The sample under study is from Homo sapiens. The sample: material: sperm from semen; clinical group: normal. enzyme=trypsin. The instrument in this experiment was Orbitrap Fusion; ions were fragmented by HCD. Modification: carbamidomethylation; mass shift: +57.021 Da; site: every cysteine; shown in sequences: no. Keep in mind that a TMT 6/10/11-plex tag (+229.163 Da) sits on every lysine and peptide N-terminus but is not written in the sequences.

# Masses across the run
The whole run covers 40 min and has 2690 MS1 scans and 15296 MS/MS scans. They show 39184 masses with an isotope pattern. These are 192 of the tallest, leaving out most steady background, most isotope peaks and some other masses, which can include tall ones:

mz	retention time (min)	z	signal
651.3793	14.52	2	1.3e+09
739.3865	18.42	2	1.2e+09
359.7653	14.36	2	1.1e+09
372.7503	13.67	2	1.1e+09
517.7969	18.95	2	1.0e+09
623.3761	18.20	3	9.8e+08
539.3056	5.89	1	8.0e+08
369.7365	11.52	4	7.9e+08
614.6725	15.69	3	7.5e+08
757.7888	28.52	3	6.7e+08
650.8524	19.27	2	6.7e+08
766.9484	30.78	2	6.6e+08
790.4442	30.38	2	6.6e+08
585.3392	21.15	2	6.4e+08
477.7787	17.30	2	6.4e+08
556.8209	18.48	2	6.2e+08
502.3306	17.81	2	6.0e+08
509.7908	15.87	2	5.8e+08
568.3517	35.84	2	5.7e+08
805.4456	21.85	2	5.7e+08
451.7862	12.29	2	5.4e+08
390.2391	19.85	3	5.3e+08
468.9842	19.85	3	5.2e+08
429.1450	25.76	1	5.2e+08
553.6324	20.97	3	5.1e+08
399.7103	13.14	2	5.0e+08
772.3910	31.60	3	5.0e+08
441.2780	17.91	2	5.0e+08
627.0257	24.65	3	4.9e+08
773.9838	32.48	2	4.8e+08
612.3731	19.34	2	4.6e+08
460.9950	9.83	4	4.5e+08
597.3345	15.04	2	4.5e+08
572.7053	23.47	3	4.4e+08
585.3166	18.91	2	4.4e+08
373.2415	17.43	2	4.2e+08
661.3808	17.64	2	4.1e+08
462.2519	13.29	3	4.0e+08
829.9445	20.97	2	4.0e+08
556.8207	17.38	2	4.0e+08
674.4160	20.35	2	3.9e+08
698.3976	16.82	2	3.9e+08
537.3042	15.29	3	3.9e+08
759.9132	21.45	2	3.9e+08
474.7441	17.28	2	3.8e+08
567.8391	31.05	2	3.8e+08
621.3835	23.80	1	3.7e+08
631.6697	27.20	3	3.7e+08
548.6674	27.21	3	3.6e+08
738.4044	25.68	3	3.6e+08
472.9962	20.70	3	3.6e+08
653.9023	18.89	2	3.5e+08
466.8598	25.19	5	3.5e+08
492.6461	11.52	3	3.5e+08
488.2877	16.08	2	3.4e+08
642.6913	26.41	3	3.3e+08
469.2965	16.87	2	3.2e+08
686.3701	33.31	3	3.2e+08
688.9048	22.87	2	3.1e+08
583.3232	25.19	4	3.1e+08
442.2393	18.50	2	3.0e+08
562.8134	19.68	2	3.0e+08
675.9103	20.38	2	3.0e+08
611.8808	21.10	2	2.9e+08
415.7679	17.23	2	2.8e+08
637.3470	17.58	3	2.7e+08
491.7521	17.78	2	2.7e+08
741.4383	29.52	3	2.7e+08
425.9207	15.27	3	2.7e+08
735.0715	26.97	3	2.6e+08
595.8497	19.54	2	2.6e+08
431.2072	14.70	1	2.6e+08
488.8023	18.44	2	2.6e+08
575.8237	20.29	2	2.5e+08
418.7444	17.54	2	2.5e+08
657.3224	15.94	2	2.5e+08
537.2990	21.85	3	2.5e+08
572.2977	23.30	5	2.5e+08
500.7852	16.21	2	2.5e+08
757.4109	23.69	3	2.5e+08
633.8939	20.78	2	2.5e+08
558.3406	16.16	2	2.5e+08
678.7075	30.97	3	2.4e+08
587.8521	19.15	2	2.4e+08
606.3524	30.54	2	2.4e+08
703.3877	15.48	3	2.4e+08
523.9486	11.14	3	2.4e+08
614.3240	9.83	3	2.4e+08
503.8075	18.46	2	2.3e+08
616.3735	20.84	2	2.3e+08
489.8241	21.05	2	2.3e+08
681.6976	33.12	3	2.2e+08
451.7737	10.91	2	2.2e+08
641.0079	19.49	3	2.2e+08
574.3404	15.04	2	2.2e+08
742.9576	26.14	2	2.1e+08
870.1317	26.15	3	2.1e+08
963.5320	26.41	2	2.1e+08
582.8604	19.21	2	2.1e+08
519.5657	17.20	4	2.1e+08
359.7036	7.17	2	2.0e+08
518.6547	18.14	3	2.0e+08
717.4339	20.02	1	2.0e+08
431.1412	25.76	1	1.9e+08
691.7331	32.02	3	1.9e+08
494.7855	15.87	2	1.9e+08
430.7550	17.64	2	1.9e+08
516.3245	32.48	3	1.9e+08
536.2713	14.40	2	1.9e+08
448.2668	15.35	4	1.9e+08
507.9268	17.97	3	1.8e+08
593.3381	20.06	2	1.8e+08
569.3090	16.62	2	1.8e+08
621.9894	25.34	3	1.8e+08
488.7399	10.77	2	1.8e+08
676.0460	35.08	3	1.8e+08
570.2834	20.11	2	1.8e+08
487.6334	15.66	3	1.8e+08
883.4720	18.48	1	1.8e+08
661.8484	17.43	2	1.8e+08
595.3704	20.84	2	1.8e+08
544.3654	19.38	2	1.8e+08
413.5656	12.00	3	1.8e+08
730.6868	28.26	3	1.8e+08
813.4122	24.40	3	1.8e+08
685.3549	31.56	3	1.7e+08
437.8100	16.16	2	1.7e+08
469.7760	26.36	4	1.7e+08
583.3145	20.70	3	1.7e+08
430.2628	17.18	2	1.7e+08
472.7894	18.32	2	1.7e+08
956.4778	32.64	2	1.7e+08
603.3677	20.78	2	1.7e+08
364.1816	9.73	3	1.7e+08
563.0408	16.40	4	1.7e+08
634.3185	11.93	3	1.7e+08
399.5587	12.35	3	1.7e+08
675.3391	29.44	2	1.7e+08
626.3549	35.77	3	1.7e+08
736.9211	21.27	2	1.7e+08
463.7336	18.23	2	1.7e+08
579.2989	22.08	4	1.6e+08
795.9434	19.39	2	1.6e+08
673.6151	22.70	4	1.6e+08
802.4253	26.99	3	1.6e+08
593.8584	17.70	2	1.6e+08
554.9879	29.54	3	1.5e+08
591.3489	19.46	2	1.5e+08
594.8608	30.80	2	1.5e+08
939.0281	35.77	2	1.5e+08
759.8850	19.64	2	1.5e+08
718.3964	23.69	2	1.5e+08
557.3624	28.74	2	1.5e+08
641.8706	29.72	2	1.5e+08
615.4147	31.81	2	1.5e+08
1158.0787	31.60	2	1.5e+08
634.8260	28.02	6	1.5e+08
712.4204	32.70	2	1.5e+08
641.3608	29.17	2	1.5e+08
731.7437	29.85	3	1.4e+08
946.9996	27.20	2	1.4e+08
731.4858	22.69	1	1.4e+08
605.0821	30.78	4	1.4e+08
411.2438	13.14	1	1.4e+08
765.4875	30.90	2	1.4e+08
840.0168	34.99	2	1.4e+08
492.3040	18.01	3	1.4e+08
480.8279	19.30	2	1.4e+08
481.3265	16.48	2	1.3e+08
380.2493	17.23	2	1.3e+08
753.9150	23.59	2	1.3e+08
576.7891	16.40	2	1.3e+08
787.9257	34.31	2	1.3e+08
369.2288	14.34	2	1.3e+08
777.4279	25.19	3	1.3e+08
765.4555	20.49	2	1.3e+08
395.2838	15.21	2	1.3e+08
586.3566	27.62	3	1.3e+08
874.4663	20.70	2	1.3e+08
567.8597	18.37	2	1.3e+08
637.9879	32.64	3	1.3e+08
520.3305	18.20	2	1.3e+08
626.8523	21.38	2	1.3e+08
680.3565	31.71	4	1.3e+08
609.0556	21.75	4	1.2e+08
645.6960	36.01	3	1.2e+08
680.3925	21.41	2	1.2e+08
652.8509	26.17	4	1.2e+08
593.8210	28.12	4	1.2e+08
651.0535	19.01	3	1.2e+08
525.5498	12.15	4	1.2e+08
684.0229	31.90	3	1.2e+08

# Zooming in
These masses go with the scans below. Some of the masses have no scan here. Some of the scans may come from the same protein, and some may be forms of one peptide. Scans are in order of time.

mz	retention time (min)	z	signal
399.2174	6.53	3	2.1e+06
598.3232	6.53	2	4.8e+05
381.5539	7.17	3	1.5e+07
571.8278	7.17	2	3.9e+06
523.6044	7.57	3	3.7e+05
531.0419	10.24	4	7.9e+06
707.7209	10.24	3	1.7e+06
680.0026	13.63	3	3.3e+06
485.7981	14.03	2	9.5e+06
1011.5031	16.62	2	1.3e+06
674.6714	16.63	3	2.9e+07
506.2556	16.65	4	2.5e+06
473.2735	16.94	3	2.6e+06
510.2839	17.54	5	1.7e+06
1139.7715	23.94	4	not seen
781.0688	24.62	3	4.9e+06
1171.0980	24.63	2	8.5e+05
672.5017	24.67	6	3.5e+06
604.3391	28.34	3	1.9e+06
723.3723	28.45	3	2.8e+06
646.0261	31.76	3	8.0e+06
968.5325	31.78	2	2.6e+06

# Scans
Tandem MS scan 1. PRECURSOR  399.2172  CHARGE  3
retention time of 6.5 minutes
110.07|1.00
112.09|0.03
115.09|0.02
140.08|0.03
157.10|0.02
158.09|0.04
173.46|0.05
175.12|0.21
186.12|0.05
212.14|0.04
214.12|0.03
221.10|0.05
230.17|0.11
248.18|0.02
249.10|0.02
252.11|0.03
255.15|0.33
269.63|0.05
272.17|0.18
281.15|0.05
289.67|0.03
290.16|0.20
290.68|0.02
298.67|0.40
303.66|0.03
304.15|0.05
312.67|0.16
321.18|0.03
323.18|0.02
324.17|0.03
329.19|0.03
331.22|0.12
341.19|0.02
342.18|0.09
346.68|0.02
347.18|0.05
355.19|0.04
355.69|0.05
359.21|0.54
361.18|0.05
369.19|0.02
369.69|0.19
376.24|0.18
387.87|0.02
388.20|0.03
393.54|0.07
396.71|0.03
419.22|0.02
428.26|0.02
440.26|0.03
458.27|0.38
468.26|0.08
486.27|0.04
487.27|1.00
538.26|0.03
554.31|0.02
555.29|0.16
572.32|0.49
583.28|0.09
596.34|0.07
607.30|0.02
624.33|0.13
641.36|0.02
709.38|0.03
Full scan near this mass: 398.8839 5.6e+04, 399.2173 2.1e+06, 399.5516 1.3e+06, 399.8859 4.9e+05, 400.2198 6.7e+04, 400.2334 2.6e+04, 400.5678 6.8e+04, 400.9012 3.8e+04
Putative IDs: {"EQHNVSPR": "near certain"}
Source protein: Sulfate transporter (SLC26A2, P50443)
Annotated peaks: {"110.07": "imm(H)", "112.09": "imm(R-NH3)", "158.09": "y1-NH3+", "175.12": "y1+", "186.12": "int(NV-CO)", "214.12": "int(NV)", "230.17": "whole tag", "252.11": "int(HN)", "255.15": "y2-NH3+", "272.17": "y2+", "303.66": "b3-H2O++", "304.15": "b3-NH3++", "312.67": "b3++", "331.22": "a1+", "341.19": "y3-H2O+", "342.18": "y3-NH3+", "346.68": "y6-NH3++", "355.19": "y6++", "359.21": "b1+", "361.18": "b4-NH3++", "369.69": "b4++", "393.54": "prec-NH3+++", "419.22": "b5++", "440.26": "y4-H2O+", "458.27": "y4+", "487.27": "b2+", "554.31": "y5-H2O+", "555.29": "y5-NH3+", "572.32": "y5+", "596.34": "a3+", "607.30": "b3-NH3+", "624.33": "b3+", "709.38": "y6+"}

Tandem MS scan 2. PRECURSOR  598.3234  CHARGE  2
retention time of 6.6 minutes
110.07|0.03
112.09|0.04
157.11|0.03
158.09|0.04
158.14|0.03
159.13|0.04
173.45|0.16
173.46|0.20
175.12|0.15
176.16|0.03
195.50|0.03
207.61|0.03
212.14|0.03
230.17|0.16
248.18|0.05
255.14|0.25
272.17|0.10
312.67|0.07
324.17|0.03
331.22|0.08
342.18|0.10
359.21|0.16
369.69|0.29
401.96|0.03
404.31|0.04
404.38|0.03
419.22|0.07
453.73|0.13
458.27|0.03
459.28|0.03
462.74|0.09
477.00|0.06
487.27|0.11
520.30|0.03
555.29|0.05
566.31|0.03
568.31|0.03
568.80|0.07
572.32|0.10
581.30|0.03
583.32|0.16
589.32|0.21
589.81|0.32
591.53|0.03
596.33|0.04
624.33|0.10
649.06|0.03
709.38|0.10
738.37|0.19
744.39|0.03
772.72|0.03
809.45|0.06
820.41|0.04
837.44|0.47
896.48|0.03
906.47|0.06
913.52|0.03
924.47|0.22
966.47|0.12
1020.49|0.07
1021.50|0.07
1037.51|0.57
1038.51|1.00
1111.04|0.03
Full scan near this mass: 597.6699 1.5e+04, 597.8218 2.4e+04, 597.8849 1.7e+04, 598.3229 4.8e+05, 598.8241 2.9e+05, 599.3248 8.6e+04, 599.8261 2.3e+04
Same neutral mass as scan 1, in a different charge state and at about the same time. Recurring here: scan 1's b3+, b4++, b5++, y1+, y2+, y4+, y5+ and y6+.
Putative IDs: {"EQHNVSPR": "near certain"}
Source protein: Sulfate transporter (SLC26A2, P50443)
Annotated peaks: {"110.07": "imm(H)", "112.09": "imm(R-NH3)", "157.11": "y1-H2O+", "158.09": "y1-NH3+", "175.12": "y1+", "230.17": "whole tag", "255.14": "y2-NH3+", "272.17": "y2+", "331.22": "a1+", "342.18": "y3-NH3+", "359.21": "b1+", "369.69": "b4++", "419.22": "b5++", "453.73": "b6-H2O++", "458.27": "y4+", "459.28": "a2+", "462.74": "b6++", "487.27": "b2+", "555.29": "y5-NH3+", "572.32": "y5+", "589.32": "prec-H2O++", "589.81": "prec-NH3++", "596.33": "a3+", "624.33": "b3+", "709.38": "y6+", "738.37": "b4+", "809.45": "a5+", "820.41": "b5-NH3+", "837.44": "b5+", "896.48": "a6+", "906.47": "b6-H2O+", "924.47": "b6+"}

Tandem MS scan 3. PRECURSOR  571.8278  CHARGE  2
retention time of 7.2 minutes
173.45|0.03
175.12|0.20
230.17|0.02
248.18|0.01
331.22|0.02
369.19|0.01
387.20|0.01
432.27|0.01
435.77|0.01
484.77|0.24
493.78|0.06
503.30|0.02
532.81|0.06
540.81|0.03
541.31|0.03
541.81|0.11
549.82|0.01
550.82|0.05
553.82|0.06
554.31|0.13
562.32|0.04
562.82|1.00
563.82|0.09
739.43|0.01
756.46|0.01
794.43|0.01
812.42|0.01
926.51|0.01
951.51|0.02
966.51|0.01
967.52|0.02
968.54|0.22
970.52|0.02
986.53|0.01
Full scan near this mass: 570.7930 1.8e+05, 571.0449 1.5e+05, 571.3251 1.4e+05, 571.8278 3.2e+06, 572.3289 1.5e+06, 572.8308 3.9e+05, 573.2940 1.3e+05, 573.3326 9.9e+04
Putative IDs: {"TTAPRPDR": "very likely"}
Source protein: Leucine-rich repeat-containing protein 37A (LRRC37A, A6NMS7) (or a close relative)
Annotated peaks: {"175.12": "y1+", "230.17": "whole tag", "331.22": "b1+", "369.19": "y3-H2O+", "387.20": "y3+", "432.27": "b2+", "484.77": "b7++", "503.30": "b3+", "562.82": "prec-H2O++", "739.43": "b5-NH3+", "756.46": "b5+", "794.43": "y7-H2O+", "951.51": "b7-NH3+", "968.54": "b7+"}

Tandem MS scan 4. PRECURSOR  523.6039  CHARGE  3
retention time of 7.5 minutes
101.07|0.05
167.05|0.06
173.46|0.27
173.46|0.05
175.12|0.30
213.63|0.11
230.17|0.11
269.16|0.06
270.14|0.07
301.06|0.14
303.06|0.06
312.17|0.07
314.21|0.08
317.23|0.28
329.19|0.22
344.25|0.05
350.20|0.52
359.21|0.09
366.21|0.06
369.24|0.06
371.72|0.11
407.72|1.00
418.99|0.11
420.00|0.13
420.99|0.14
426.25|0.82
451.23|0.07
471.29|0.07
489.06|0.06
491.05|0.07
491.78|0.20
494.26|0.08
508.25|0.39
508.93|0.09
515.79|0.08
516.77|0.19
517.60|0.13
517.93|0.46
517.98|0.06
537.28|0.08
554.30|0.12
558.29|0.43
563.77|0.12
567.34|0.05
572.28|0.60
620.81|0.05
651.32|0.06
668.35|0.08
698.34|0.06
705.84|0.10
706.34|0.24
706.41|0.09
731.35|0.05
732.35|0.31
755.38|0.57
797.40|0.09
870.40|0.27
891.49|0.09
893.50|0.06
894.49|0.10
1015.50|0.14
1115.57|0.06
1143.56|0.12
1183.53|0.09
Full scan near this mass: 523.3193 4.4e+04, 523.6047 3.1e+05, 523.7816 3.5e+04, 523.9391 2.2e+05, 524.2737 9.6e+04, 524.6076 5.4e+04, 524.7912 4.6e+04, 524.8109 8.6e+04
Putative IDs: {"RPTDDSNQPPGR": "near certain"}
Source protein: Disco-interacting protein 2 homolog C (DIP2C, Q9Y2E4)
Annotated peaks: {"101.07": "imm(Q)", "175.12": "y1+", "213.63": "y4++", "230.17": "whole tag", "312.17": "y3-NH3+", "329.19": "y3+", "350.20": "b4++", "407.72": "b5++", "426.25": "y4+", "451.23": "b6++", "508.25": "b7++", "517.60": "prec-H2O+++", "517.93": "prec-NH3+++", "537.28": "y5-NH3+", "554.30": "y5+", "563.77": "b8-NH3++", "567.34": "b3-NH3+", "572.28": "b8++", "620.81": "b9++", "651.32": "y6-NH3+", "668.35": "y6+", "755.38": "y7+", "797.40": "b5-NH3+", "870.40": "y8+", "1015.50": "b7+", "1115.57": "a8+", "1143.56": "b8+", "1183.53": "y11+"}

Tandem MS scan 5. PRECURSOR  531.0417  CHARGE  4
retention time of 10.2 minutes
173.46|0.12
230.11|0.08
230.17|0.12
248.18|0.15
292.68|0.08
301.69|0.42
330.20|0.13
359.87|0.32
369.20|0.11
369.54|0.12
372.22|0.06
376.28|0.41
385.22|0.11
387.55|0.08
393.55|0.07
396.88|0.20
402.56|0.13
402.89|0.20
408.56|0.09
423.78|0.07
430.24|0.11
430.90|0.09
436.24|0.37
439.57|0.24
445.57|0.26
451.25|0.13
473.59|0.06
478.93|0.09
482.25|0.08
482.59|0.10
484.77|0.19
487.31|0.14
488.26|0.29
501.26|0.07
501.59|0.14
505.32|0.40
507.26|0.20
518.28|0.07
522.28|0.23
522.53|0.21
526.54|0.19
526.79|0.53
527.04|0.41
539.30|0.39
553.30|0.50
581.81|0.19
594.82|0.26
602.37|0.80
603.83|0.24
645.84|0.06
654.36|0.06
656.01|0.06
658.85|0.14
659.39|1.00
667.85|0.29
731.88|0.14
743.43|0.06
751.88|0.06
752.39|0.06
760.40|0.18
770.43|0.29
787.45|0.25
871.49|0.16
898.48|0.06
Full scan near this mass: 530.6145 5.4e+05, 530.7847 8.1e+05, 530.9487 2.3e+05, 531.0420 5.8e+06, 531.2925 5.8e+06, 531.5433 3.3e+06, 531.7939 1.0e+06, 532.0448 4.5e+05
Putative IDs: {"REVEQPHTQQGPEK": "near certain"}
Source protein: Leucine-rich repeat-containing protein 37A (LRRC37A, A6NMS7) (or a close relative)
Annotated peaks: {"230.11": "int(TQ)", "230.17": "whole tag", "292.68": "y3-H2O++", "301.69": "y3++", "330.20": "y4++", "369.20": "b7+++", "369.54": "b7+++ iso1", "372.22": "b4++", "376.28": "y1+", "385.22": "y5-H2O++", "402.89": "b8+++", "436.24": "b5++", "445.57": "b9+++", "484.77": "b6++", "487.31": "y2-H2O+", "488.26": "b10+++", "505.32": "y2+", "507.26": "b11+++", "526.54": "prec-H2O++++", "526.79": "prec-NH3++++", "527.04": "prec-NH3++++ iso1", "553.30": "b7++", "594.82": "b8-H2O++", "602.37": "y3+", "603.83": "b8++", "658.85": "b9-H2O++", "659.39": "y4+", "667.85": "b9++", "731.88": "b10++", "751.88": "b11-NH3++", "752.39": "b11-NH3++ iso1", "760.40": "b11++", "770.43": "y5-NH3+", "787.45": "y5+", "871.49": "b5+", "898.48": "y6-NH3+"}

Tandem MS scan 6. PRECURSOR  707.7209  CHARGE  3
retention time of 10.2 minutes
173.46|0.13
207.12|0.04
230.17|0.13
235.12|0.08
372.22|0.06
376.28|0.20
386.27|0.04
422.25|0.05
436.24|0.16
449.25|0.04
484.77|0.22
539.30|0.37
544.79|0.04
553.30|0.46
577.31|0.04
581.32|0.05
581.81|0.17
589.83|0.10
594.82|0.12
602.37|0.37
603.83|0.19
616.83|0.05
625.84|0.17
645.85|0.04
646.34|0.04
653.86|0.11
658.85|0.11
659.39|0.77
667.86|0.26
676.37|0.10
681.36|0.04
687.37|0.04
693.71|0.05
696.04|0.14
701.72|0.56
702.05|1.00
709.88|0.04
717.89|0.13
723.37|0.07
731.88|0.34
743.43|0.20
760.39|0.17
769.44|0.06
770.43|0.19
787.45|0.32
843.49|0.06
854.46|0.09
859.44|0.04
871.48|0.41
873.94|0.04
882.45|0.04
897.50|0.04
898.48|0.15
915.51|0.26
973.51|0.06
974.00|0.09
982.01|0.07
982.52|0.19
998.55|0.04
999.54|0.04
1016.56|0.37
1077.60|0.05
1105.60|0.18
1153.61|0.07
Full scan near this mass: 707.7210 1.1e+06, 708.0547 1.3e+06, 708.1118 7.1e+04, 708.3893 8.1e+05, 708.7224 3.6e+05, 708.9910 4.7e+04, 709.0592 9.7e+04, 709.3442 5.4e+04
Same neutral mass as scan 5, in a different charge state and at about the same time. Recurring here: scan 5's b8++, b9++, b10++, b11++, y1+, y3+, y4+ and y5+.
Putative IDs: {"REVEQPHTQQGPEK": "near certain"}
Source protein: Leucine-rich repeat-containing protein 37A (LRRC37A, A6NMS7) (or a close relative)
Annotated peaks: {"207.12": "int(PH-CO)", "230.17": "whole tag", "235.12": "int(PH)", "372.22": "b4++", "376.28": "y1+", "386.27": "b1+", "436.24": "b5++", "449.25": "y6-H2O++", "484.77": "b6++", "544.79": "b7-NH3++", "553.30": "b7++", "577.31": "y8++", "594.82": "b8-H2O++", "602.37": "y3+", "603.83": "b8++", "616.83": "y9-H2O++", "625.84": "y9++", "658.85": "b9-H2O++", "659.39": "y4+", "667.86": "b9++", "681.36": "y10-NH3++", "701.72": "prec-H2O+++", "702.05": "prec-NH3+++", "723.37": "b10-NH3++", "731.88": "b10++", "743.43": "b4+", "760.39": "b11++", "769.44": "y5-H2O+", "770.43": "y5-NH3+", "787.45": "y5+", "843.49": "a5+", "854.46": "b5-NH3+", "859.44": "y13-H2O++", "871.48": "b5+", "897.50": "y6-H2O+", "898.48": "y6-NH3+", "915.51": "y6+", "998.55": "y7-H2O+", "999.54": "y7-NH3+", "1016.56": "y7+", "1077.60": "a7+", "1105.60": "b7+", "1153.61": "y8+"}

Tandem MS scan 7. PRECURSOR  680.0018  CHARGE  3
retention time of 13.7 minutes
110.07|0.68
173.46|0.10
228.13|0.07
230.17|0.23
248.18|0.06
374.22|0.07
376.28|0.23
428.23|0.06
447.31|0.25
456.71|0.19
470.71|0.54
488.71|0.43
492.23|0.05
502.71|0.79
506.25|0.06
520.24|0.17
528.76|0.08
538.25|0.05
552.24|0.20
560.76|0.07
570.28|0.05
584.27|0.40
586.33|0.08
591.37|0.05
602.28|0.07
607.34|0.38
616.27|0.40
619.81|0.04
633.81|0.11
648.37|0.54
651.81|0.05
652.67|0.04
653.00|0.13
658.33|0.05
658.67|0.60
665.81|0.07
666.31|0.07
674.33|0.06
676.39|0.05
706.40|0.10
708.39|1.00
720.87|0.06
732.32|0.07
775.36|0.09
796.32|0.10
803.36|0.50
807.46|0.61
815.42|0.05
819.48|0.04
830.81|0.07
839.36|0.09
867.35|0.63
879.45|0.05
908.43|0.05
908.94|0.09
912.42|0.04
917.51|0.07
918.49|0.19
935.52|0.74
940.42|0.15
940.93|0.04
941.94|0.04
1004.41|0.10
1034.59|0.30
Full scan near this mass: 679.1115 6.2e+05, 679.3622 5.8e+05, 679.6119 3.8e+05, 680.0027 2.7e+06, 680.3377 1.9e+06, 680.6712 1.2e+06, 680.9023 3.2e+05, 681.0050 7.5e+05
Putative IDs: {"M(ox)DCSGAHVQVTCAK": "near certain"}
Source protein: Leucine-rich repeat-containing protein 37A (LRRC37A, A6NMS7) (or a close relative)
Annotated peaks: {"110.07": "imm(H)", "228.13": "int(VQ)", "230.17": "whole tag", "376.28": "y1+", "428.23": "b2-CH4SO+", "447.31": "y2+", "492.23": "b2+", "502.71": "b7++", "552.24": "b8++", "586.33": "y8++", "607.34": "y3+", "616.27": "b9++", "658.67": "prec-CH4SO+++", "665.81": "b10++", "666.31": "b10++ iso1", "674.33": "prec-NH3+++", "708.39": "y4+", "732.32": "b5-CH4SO+", "796.32": "b5+", "803.36": "b6-CH4SO+", "807.46": "y5+", "839.36": "a6+", "867.35": "b6+", "917.51": "y6-H2O+", "918.49": "y6-NH3+", "935.52": "y6+", "940.42": "b7-CH4SO+", "1004.41": "b7+", "1034.59": "y7+"}

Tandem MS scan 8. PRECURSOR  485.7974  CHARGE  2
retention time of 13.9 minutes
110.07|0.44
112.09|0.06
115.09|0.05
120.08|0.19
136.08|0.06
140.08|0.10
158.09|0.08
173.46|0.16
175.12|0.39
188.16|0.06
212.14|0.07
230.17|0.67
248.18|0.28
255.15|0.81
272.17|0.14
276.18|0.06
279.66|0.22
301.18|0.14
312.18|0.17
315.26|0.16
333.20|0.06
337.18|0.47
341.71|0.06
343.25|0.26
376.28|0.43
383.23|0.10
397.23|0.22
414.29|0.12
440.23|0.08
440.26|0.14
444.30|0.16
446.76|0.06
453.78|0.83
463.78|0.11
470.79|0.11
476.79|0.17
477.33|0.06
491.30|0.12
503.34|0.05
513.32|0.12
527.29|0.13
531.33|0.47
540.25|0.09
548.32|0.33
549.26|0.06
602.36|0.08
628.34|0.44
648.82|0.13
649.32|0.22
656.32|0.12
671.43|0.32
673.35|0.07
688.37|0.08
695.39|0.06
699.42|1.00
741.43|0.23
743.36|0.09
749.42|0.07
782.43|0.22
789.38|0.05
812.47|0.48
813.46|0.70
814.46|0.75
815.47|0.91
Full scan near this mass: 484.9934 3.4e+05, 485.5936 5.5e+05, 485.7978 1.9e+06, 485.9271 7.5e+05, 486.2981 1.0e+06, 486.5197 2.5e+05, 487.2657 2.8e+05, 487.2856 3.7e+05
Putative IDs: {"LTSPAPR": "near certain"}
Source protein: Leucine-rich repeat-containing protein 37A (LRRC37A, A6NMS7)
Annotated peaks: {"112.09": "imm(R-NH3)", "158.09": "y1-NH3+", "175.12": "y1+", "230.17": "whole tag", "255.15": "y2-NH3+", "272.17": "y2+", "315.26": "a1+", "343.25": "b1+", "440.26": "y4+", "444.30": "b2+", "476.79": "prec-H2O++", "503.34": "a3+", "513.32": "b3-H2O+", "527.29": "y5+", "531.33": "b3+", "628.34": "y6+", "671.43": "a5+", "699.42": "b5+"}

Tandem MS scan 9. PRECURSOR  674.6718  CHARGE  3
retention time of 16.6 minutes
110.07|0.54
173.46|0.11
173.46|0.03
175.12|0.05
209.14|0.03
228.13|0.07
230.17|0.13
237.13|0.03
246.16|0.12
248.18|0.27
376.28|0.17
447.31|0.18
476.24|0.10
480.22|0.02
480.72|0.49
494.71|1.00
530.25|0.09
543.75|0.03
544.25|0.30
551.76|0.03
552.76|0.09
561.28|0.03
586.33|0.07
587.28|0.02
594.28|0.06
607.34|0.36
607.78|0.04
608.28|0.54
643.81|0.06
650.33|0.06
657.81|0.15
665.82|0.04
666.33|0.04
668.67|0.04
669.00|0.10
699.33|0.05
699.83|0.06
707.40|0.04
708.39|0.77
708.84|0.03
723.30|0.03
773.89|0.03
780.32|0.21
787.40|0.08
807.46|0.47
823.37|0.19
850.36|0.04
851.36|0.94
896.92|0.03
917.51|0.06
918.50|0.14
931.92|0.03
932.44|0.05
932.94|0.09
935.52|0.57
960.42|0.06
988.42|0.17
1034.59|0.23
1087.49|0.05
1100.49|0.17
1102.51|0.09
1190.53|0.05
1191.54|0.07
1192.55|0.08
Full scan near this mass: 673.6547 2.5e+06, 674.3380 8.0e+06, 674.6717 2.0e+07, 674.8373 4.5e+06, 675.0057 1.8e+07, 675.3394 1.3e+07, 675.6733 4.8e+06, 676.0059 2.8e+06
Against scan 7, this peptide measures about 15.99 Da lighter. The peaks in common include that scan's y1+, y2+, y3+, y4+, y5+, y6+, y7+ and y8++. Moved by the same mass, divided by the ion's charge: that scan's b2+ to 476.24, b5+ to 780.32, b6+ to 851.36, b7+ to 988.42, b7++ to 494.71.
Putative IDs: {"MDCSGAHVQVTCAK": "near certain"}
Source protein: Leucine-rich repeat-containing protein 37A (LRRC37A, A6NMS7) (or a close relative)
Annotated peaks: {"110.07": "imm(H)", "209.14": "int(HV-CO)", "228.13": "int(VQ)", "230.17": "whole tag", "237.13": "int(HV)", "376.28": "y1+", "447.31": "y2+", "476.24": "b2+", "494.71": "b7++", "544.25": "b8++", "586.33": "y8++", "607.34": "y3+", "608.28": "b9++", "657.81": "b10++", "668.67": "prec-H2O+++", "669.00": "prec-NH3+++", "699.33": "b11-H2O++", "699.83": "b11-H2O++ iso1", "708.39": "y4+", "723.30": "b4+", "773.89": "y12++", "780.32": "b5+", "807.46": "y5+", "823.37": "a6+", "851.36": "b6+", "917.51": "y6-H2O+", "918.50": "y6-NH3+", "935.52": "y6+", "960.42": "a7+", "988.42": "b7+", "1034.59": "y7+", "1087.49": "b8+"}

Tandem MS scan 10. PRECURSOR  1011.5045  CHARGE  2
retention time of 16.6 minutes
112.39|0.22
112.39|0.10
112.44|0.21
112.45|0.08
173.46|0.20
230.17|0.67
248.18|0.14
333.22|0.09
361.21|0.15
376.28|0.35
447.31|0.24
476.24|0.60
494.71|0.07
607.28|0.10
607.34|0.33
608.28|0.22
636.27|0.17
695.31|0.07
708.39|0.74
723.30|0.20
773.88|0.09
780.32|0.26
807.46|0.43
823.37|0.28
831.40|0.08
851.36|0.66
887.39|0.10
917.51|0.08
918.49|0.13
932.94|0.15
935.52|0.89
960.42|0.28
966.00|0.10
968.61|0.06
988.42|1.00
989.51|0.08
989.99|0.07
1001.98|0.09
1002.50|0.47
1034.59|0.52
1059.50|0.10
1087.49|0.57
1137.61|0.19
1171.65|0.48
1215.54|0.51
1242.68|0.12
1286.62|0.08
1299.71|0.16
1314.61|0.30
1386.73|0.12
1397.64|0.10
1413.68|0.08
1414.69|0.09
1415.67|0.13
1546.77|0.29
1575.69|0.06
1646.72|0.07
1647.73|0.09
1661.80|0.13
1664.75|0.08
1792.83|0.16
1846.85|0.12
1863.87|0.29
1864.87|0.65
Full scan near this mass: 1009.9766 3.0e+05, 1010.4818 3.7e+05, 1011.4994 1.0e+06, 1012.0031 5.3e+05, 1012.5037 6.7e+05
Same neutral mass as scan 9, in a different charge state and at about the same time. Recurring here: scan 9's y1+, y2+, y3+, y4+, y5+, y6+, y7+ and y12++.
Putative IDs: {"MDCSGAHVQVTCAK": "near certain"}
Source protein: Leucine-rich repeat-containing protein 37A (LRRC37A, A6NMS7) (or a close relative)
Annotated peaks: {"230.17": "whole tag", "333.22": "a1+", "361.21": "b1+", "376.28": "y1+", "447.31": "y2+", "476.24": "b2+", "494.71": "b7++", "607.34": "y3+", "608.28": "b9++", "636.27": "b3+", "695.31": "a4+", "708.39": "y4+", "723.30": "b4+", "773.88": "y12++", "780.32": "b5+", "807.46": "y5+", "823.37": "a6+", "831.40": "y13++", "851.36": "b6+", "917.51": "y6-H2O+", "918.49": "y6-NH3+", "935.52": "y6+", "960.42": "a7+", "988.42": "b7+", "1002.50": "prec-H2O++", "1034.59": "y7+", "1087.49": "b8+", "1171.65": "y8+", "1215.54": "b9+", "1242.68": "y9+", "1286.62": "a10+", "1299.71": "y10+", "1314.61": "b10+", "1386.73": "y11+", "1397.64": "b11-H2O+", "1415.67": "b11+", "1546.77": "y12+", "1575.69": "b12+", "1646.72": "b13+", "1647.73": "b13+ iso1", "1661.80": "y13+"}

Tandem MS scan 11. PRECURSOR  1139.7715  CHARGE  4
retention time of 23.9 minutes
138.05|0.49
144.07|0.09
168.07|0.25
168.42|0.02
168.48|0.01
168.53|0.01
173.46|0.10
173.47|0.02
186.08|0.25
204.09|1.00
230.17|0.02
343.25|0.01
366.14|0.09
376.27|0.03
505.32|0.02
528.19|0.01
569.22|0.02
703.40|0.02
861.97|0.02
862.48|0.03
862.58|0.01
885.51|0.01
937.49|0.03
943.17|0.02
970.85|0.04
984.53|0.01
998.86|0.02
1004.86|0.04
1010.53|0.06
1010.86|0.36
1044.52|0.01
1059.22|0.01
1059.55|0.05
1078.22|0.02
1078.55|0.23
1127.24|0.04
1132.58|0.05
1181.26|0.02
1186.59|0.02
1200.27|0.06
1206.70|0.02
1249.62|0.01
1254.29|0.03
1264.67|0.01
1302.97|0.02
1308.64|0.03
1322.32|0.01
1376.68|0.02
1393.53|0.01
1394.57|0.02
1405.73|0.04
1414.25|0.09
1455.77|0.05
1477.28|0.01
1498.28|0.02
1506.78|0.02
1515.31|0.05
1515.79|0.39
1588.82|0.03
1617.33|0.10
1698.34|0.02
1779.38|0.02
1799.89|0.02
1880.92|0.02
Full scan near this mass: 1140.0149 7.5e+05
Putative IDs: {"IENYINESTEAQSEQKEK with an N-glycan of about 1728 Da, composition not settled, taking the precursor as the M+1 isotope peak": "very likely"}
Source protein: Leucine-rich repeat-containing protein 37A (LRRC37A, A6NMS7) (or a close relative)
Annotated peaks: {"138.05": "oxonium HexNAc fragment", "144.07": "oxonium HexNAc fragment", "168.07": "oxonium HexNAc-2H2O", "186.08": "oxonium HexNAc-H2O", "204.09": "oxonium HexNAc", "230.17": "whole tag", "343.25": "b1+", "366.14": "oxonium HexHexNAc", "376.27": "y1+", "505.32": "y2+", "528.19": "oxonium Hex2HexNAc", "703.40": "y8++", "861.97": "y11++", "862.48": "b5+", "862.58": "y3+", "943.17": "Y0+++", "1010.86": "Y1+++", "1059.55": "Y1+Fuc+++", "1078.55": "Y2+++", "1127.24": "Y2+Fuc+++", "1132.58": "Y3+++", "1186.59": "Y4+++", "1206.70": "y6+", "1414.25": "Y0++", "1515.79": "Y1++", "1588.82": "Y1+Fuc++", "1617.33": "Y2++", "1698.34": "Y3++", "1779.38": "Y4++"}

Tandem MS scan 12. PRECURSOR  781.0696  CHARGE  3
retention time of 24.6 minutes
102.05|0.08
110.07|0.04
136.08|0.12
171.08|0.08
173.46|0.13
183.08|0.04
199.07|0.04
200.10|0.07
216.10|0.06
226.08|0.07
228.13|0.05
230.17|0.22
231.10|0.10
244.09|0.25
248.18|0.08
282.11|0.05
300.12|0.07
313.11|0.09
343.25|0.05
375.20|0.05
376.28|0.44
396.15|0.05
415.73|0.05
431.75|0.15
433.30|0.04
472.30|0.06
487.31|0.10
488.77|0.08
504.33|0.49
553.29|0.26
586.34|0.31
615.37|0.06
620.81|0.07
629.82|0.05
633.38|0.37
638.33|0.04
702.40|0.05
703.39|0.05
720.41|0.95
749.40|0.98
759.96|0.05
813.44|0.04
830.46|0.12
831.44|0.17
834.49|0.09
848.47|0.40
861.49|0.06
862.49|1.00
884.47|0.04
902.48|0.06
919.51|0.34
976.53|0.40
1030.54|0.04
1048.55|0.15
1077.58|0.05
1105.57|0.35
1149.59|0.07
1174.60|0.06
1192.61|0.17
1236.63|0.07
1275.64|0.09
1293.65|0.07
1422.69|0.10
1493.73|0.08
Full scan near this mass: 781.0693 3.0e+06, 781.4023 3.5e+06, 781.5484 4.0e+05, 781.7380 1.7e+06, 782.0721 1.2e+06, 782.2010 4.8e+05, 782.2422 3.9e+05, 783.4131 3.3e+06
Putative IDs: {"IENYINESTEAQSEQK": "near certain"}
Source protein: Leucine-rich repeat-containing protein 37A (LRRC37A, A6NMS7) (or a close relative)
Annotated peaks: {"102.05": "imm(E)", "136.08": "imm(Y)", "200.10": "int(AQ)", "216.10": "int(QS)", "226.08": "int(EN-H2O)", "228.13": "int(IN)", "230.17": "whole tag", "231.10": "int(TE)", "244.09": "int(EN)", "343.25": "b1+", "376.28": "y1+", "415.73": "y5-H2O++", "472.30": "b2+", "487.31": "y2-NH3+", "504.33": "y2+", "586.34": "b3+", "615.37": "y3-H2O+", "633.38": "y3+", "702.40": "y4-H2O+", "720.41": "y4+", "749.40": "b4+", "830.46": "y5-H2O+", "831.44": "y5-NH3+", "834.49": "a5+", "848.47": "y5+", "862.49": "b5+", "902.48": "y6-NH3+", "919.51": "y6+", "976.53": "b6+", "1030.54": "y7-H2O+", "1048.55": "y7+", "1077.58": "a7+", "1105.57": "b7+", "1149.59": "y8+", "1174.60": "b8-H2O+", "1192.61": "b8+", "1236.63": "y9+", "1275.64": "b9-H2O+", "1293.65": "b9+", "1422.69": "b10+", "1493.73": "b11+"}

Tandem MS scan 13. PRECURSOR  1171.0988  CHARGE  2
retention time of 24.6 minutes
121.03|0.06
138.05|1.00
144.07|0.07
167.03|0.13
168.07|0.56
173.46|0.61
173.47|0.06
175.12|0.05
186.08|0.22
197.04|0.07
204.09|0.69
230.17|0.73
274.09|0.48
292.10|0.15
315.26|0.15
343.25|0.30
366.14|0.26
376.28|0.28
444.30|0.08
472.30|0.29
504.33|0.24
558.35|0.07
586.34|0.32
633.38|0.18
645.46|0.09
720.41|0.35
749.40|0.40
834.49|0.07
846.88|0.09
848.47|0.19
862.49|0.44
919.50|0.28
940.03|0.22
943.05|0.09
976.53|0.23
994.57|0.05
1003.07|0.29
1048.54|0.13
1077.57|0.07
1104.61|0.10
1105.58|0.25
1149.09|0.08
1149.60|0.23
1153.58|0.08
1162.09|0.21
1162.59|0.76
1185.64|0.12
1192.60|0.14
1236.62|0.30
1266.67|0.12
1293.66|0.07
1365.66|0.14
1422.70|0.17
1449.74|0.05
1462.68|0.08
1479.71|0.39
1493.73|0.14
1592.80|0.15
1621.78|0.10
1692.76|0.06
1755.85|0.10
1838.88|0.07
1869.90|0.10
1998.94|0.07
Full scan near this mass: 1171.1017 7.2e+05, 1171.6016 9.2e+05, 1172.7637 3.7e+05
The same neutral mass as scan 12, in a different charge state and at about the same time. The peaks in common include that scan's y2+, y3+, y4+, y5+, y6+, y7+, y8+ and y9+.
Putative IDs: {"IENYINESTEAQSEQK": "near certain"}
Source protein: Leucine-rich repeat-containing protein 37A (LRRC37A, A6NMS7) (or a close relative)
Annotated peaks: {"230.17": "whole tag", "315.26": "a1+", "343.25": "b1+", "376.28": "y1+", "444.30": "a2+", "472.30": "b2+", "504.33": "y2+", "558.35": "a3+", "586.34": "b3+", "633.38": "y3+", "720.41": "y4+", "749.40": "b4+", "834.49": "a5+", "848.47": "y5+", "862.49": "b5+", "919.50": "y6+", "976.53": "b6+", "1048.54": "y7+", "1077.57": "a7+", "1105.58": "b7+", "1149.60": "y8+", "1162.09": "prec-H2O++", "1162.59": "prec-NH3++", "1192.60": "b8+", "1236.62": "y9+", "1293.66": "b9+", "1365.66": "y10+", "1422.70": "b10+", "1462.68": "y11-NH3+", "1479.71": "y11+", "1493.73": "b11+", "1592.80": "y12+", "1621.78": "b12+", "1755.85": "y13+", "1869.90": "y14+", "1998.94": "y15+"}

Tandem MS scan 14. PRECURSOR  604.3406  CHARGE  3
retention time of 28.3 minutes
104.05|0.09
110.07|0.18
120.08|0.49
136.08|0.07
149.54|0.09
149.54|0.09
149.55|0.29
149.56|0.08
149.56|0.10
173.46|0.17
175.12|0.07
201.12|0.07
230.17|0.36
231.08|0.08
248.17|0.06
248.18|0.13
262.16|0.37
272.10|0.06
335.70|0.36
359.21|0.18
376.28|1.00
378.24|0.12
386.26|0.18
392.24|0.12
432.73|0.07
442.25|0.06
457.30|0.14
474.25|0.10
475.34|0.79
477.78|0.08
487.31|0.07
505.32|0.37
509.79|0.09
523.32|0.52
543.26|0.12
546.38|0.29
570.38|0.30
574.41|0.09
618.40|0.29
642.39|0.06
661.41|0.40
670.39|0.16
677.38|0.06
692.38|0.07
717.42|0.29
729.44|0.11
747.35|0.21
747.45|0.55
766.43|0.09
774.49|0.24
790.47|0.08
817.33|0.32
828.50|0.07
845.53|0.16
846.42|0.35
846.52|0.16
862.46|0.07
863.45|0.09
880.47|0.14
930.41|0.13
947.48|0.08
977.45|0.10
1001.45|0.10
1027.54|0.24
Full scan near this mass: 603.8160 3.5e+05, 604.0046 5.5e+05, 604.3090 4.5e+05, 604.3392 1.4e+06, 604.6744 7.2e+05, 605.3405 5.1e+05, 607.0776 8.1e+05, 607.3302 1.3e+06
Putative IDs: {"NILM(ox)M(ox)TVELEK": "near certain"}
Source protein: Leucine-rich repeat-containing protein 37A (LRRC37A, A6NMS7) (or a close relative)
Annotated peaks: {"104.05": "imm(M)", "230.17": "whole tag", "376.28": "y1+", "457.30": "b2+", "487.31": "y2-H2O+", "505.32": "y2+", "570.38": "b3+", "618.40": "y3+", "717.42": "b4+", "729.44": "y4-H2O+", "747.45": "y4+", "828.50": "y5-H2O+", "846.52": "y5+", "947.48": "b6-H2O+"}

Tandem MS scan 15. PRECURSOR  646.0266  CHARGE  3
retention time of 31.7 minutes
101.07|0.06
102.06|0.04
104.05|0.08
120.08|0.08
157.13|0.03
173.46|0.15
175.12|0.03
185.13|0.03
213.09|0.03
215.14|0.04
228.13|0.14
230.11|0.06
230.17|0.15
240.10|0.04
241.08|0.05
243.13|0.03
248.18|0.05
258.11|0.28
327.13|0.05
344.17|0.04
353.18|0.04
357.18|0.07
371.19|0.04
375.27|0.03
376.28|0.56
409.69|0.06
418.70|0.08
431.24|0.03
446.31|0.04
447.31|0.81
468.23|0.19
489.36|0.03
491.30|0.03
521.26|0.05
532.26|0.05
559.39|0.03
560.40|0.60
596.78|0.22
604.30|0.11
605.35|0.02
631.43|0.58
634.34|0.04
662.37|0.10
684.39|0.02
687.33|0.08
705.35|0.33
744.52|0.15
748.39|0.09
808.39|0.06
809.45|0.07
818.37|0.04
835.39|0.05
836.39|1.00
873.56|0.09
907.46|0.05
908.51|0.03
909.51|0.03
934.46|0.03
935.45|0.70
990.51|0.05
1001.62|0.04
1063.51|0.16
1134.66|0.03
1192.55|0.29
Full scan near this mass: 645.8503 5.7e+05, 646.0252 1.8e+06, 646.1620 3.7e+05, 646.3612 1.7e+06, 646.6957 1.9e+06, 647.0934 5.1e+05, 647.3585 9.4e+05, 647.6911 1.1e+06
Putative IDs: {"MQDTMVQELALAK": "near certain"}
Source protein: Cilia- and flagella-associated protein 141 (CFAP141, Q5VU69)
Annotated peaks: {"101.07": "imm(Q)", "102.06": "imm(E)", "104.05": "imm(M)", "157.13": "int(LA-CO)", "185.13": "int(LA)", "215.14": "int(EL-CO)", "228.13": "int(VQ)", "230.11": "int(QE-CO)", "230.17": "whole tag", "240.10": "int(QE-H2O)", "243.13": "int(EL)", "258.11": "int(QE)", "357.18": "int(VQE)", "371.19": "int(QEL)", "376.28": "y1+", "447.31": "y2+", "560.40": "y3+", "604.30": "b3+", "631.43": "y4+", "687.33": "b4-H2O+", "705.35": "b4+", "744.52": "y5+", "808.39": "a5+", "818.37": "b5-H2O+", "836.39": "b5+", "873.56": "y6+", "907.46": "a6+", "935.45": "b6+", "1001.62": "y7+", "1063.51": "b7+", "1192.55": "b8+"}

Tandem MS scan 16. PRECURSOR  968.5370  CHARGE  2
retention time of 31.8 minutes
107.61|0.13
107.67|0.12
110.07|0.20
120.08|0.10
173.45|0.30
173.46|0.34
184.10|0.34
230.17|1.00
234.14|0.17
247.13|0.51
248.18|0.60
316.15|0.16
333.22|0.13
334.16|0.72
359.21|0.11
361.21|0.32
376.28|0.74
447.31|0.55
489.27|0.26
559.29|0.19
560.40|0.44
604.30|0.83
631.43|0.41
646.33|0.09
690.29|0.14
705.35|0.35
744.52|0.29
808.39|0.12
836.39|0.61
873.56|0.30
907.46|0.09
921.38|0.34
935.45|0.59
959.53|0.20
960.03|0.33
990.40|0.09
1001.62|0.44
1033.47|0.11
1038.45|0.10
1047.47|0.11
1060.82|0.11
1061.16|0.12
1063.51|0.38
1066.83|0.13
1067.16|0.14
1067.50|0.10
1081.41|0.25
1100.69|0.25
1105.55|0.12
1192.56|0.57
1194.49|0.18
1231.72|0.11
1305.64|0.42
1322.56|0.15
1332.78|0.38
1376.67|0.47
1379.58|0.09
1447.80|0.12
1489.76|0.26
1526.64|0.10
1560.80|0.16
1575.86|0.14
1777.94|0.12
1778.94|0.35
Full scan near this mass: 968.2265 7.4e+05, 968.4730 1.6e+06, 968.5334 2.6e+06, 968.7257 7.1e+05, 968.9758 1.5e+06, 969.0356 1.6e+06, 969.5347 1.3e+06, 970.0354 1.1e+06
The same neutral mass as scan 15, in a different charge state and at about the same time. Shared peaks include scan 15's b8+, y1+, y2+, y3+, y4+, y5+, y6+ and y7+.
Putative IDs: {"MQDTMVQELALAK": "near certain"}
Source protein: Cilia- and flagella-associated protein 141 (CFAP141, Q5VU69)
Annotated peaks: {"230.17": "whole tag", "333.22": "a1+", "361.21": "b1+", "376.28": "y1+", "447.31": "y2+", "489.27": "b2+", "560.40": "y3+", "604.30": "b3+", "631.43": "y4+", "705.35": "b4+", "744.52": "y5+", "808.39": "a5+", "836.39": "b5+", "873.56": "y6+", "907.46": "a6+", "935.45": "b6+", "959.53": "prec-H2O++", "960.03": "prec-NH3++", "1001.62": "y7+", "1063.51": "b7+", "1100.69": "y8+", "1192.56": "b8+", "1231.72": "y9+", "1305.64": "b9+", "1332.78": "y10+", "1376.67": "b10+", "1447.80": "y11+", "1489.76": "b11+", "1560.80": "b12+", "1575.86": "y12+"}

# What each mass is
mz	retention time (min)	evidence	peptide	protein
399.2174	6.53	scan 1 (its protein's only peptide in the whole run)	EQHNVSPR	SLC26A2 (rests on one peptide)
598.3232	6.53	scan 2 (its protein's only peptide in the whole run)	EQHNVSPR	SLC26A2 (rests on one peptide)
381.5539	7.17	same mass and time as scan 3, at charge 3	TTAPRPDR	LRRC37A (or a close relative)
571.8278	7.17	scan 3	TTAPRPDR	LRRC37A (or a close relative)
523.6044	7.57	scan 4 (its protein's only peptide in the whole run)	RPTDDSNQPPGR	DIP2C (rests on one peptide)
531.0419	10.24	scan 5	REVEQPHTQQGPEK	LRRC37A (or a close relative)
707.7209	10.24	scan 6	REVEQPHTQQGPEK	LRRC37A (or a close relative)
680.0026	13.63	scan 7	M(ox)DCSGAHVQVTCAK	LRRC37A (or a close relative)
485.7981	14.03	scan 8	LTSPAPR	LRRC37A
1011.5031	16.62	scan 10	MDCSGAHVQVTCAK	LRRC37A (or a close relative)
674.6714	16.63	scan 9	MDCSGAHVQVTCAK	LRRC37A (or a close relative)
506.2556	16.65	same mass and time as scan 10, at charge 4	MDCSGAHVQVTCAK	LRRC37A (or a close relative)
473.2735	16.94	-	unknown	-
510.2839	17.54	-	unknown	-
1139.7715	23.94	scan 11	IENYINESTEAQSEQKEK plus an N-glycan near 1728 Da; its composition is open, taking the precursor as the M+1 isotope peak	LRRC37A (or a close relative)
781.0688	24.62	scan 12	IENYINESTEAQSEQK	LRRC37A (or a close relative)
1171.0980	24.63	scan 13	IENYINESTEAQSEQK	LRRC37A (or a close relative)
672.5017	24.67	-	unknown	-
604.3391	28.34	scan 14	NILM(ox)M(ox)TVELEK	LRRC37A (or a close relative)
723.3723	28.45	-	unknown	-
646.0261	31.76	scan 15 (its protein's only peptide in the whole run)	MQDTMVQELALAK	CFAP141 (rests on one peptide)
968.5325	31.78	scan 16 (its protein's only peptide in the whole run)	MQDTMVQELALAK	CFAP141 (rests on one peptide)

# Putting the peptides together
- Scans 3, 5, 6, 7, 8, 9, 10, 11, 12, 13 and 14: 7 peptides of Leucine-rich repeat-containing protein 37A (LRRC37A, A6NMS7). These scans cover residues 772-779, 1007-1017, 1206-1225, 1503-1516 and 1548-1565 of its 1700 residues. 6 of the peptides could also come from a close relative.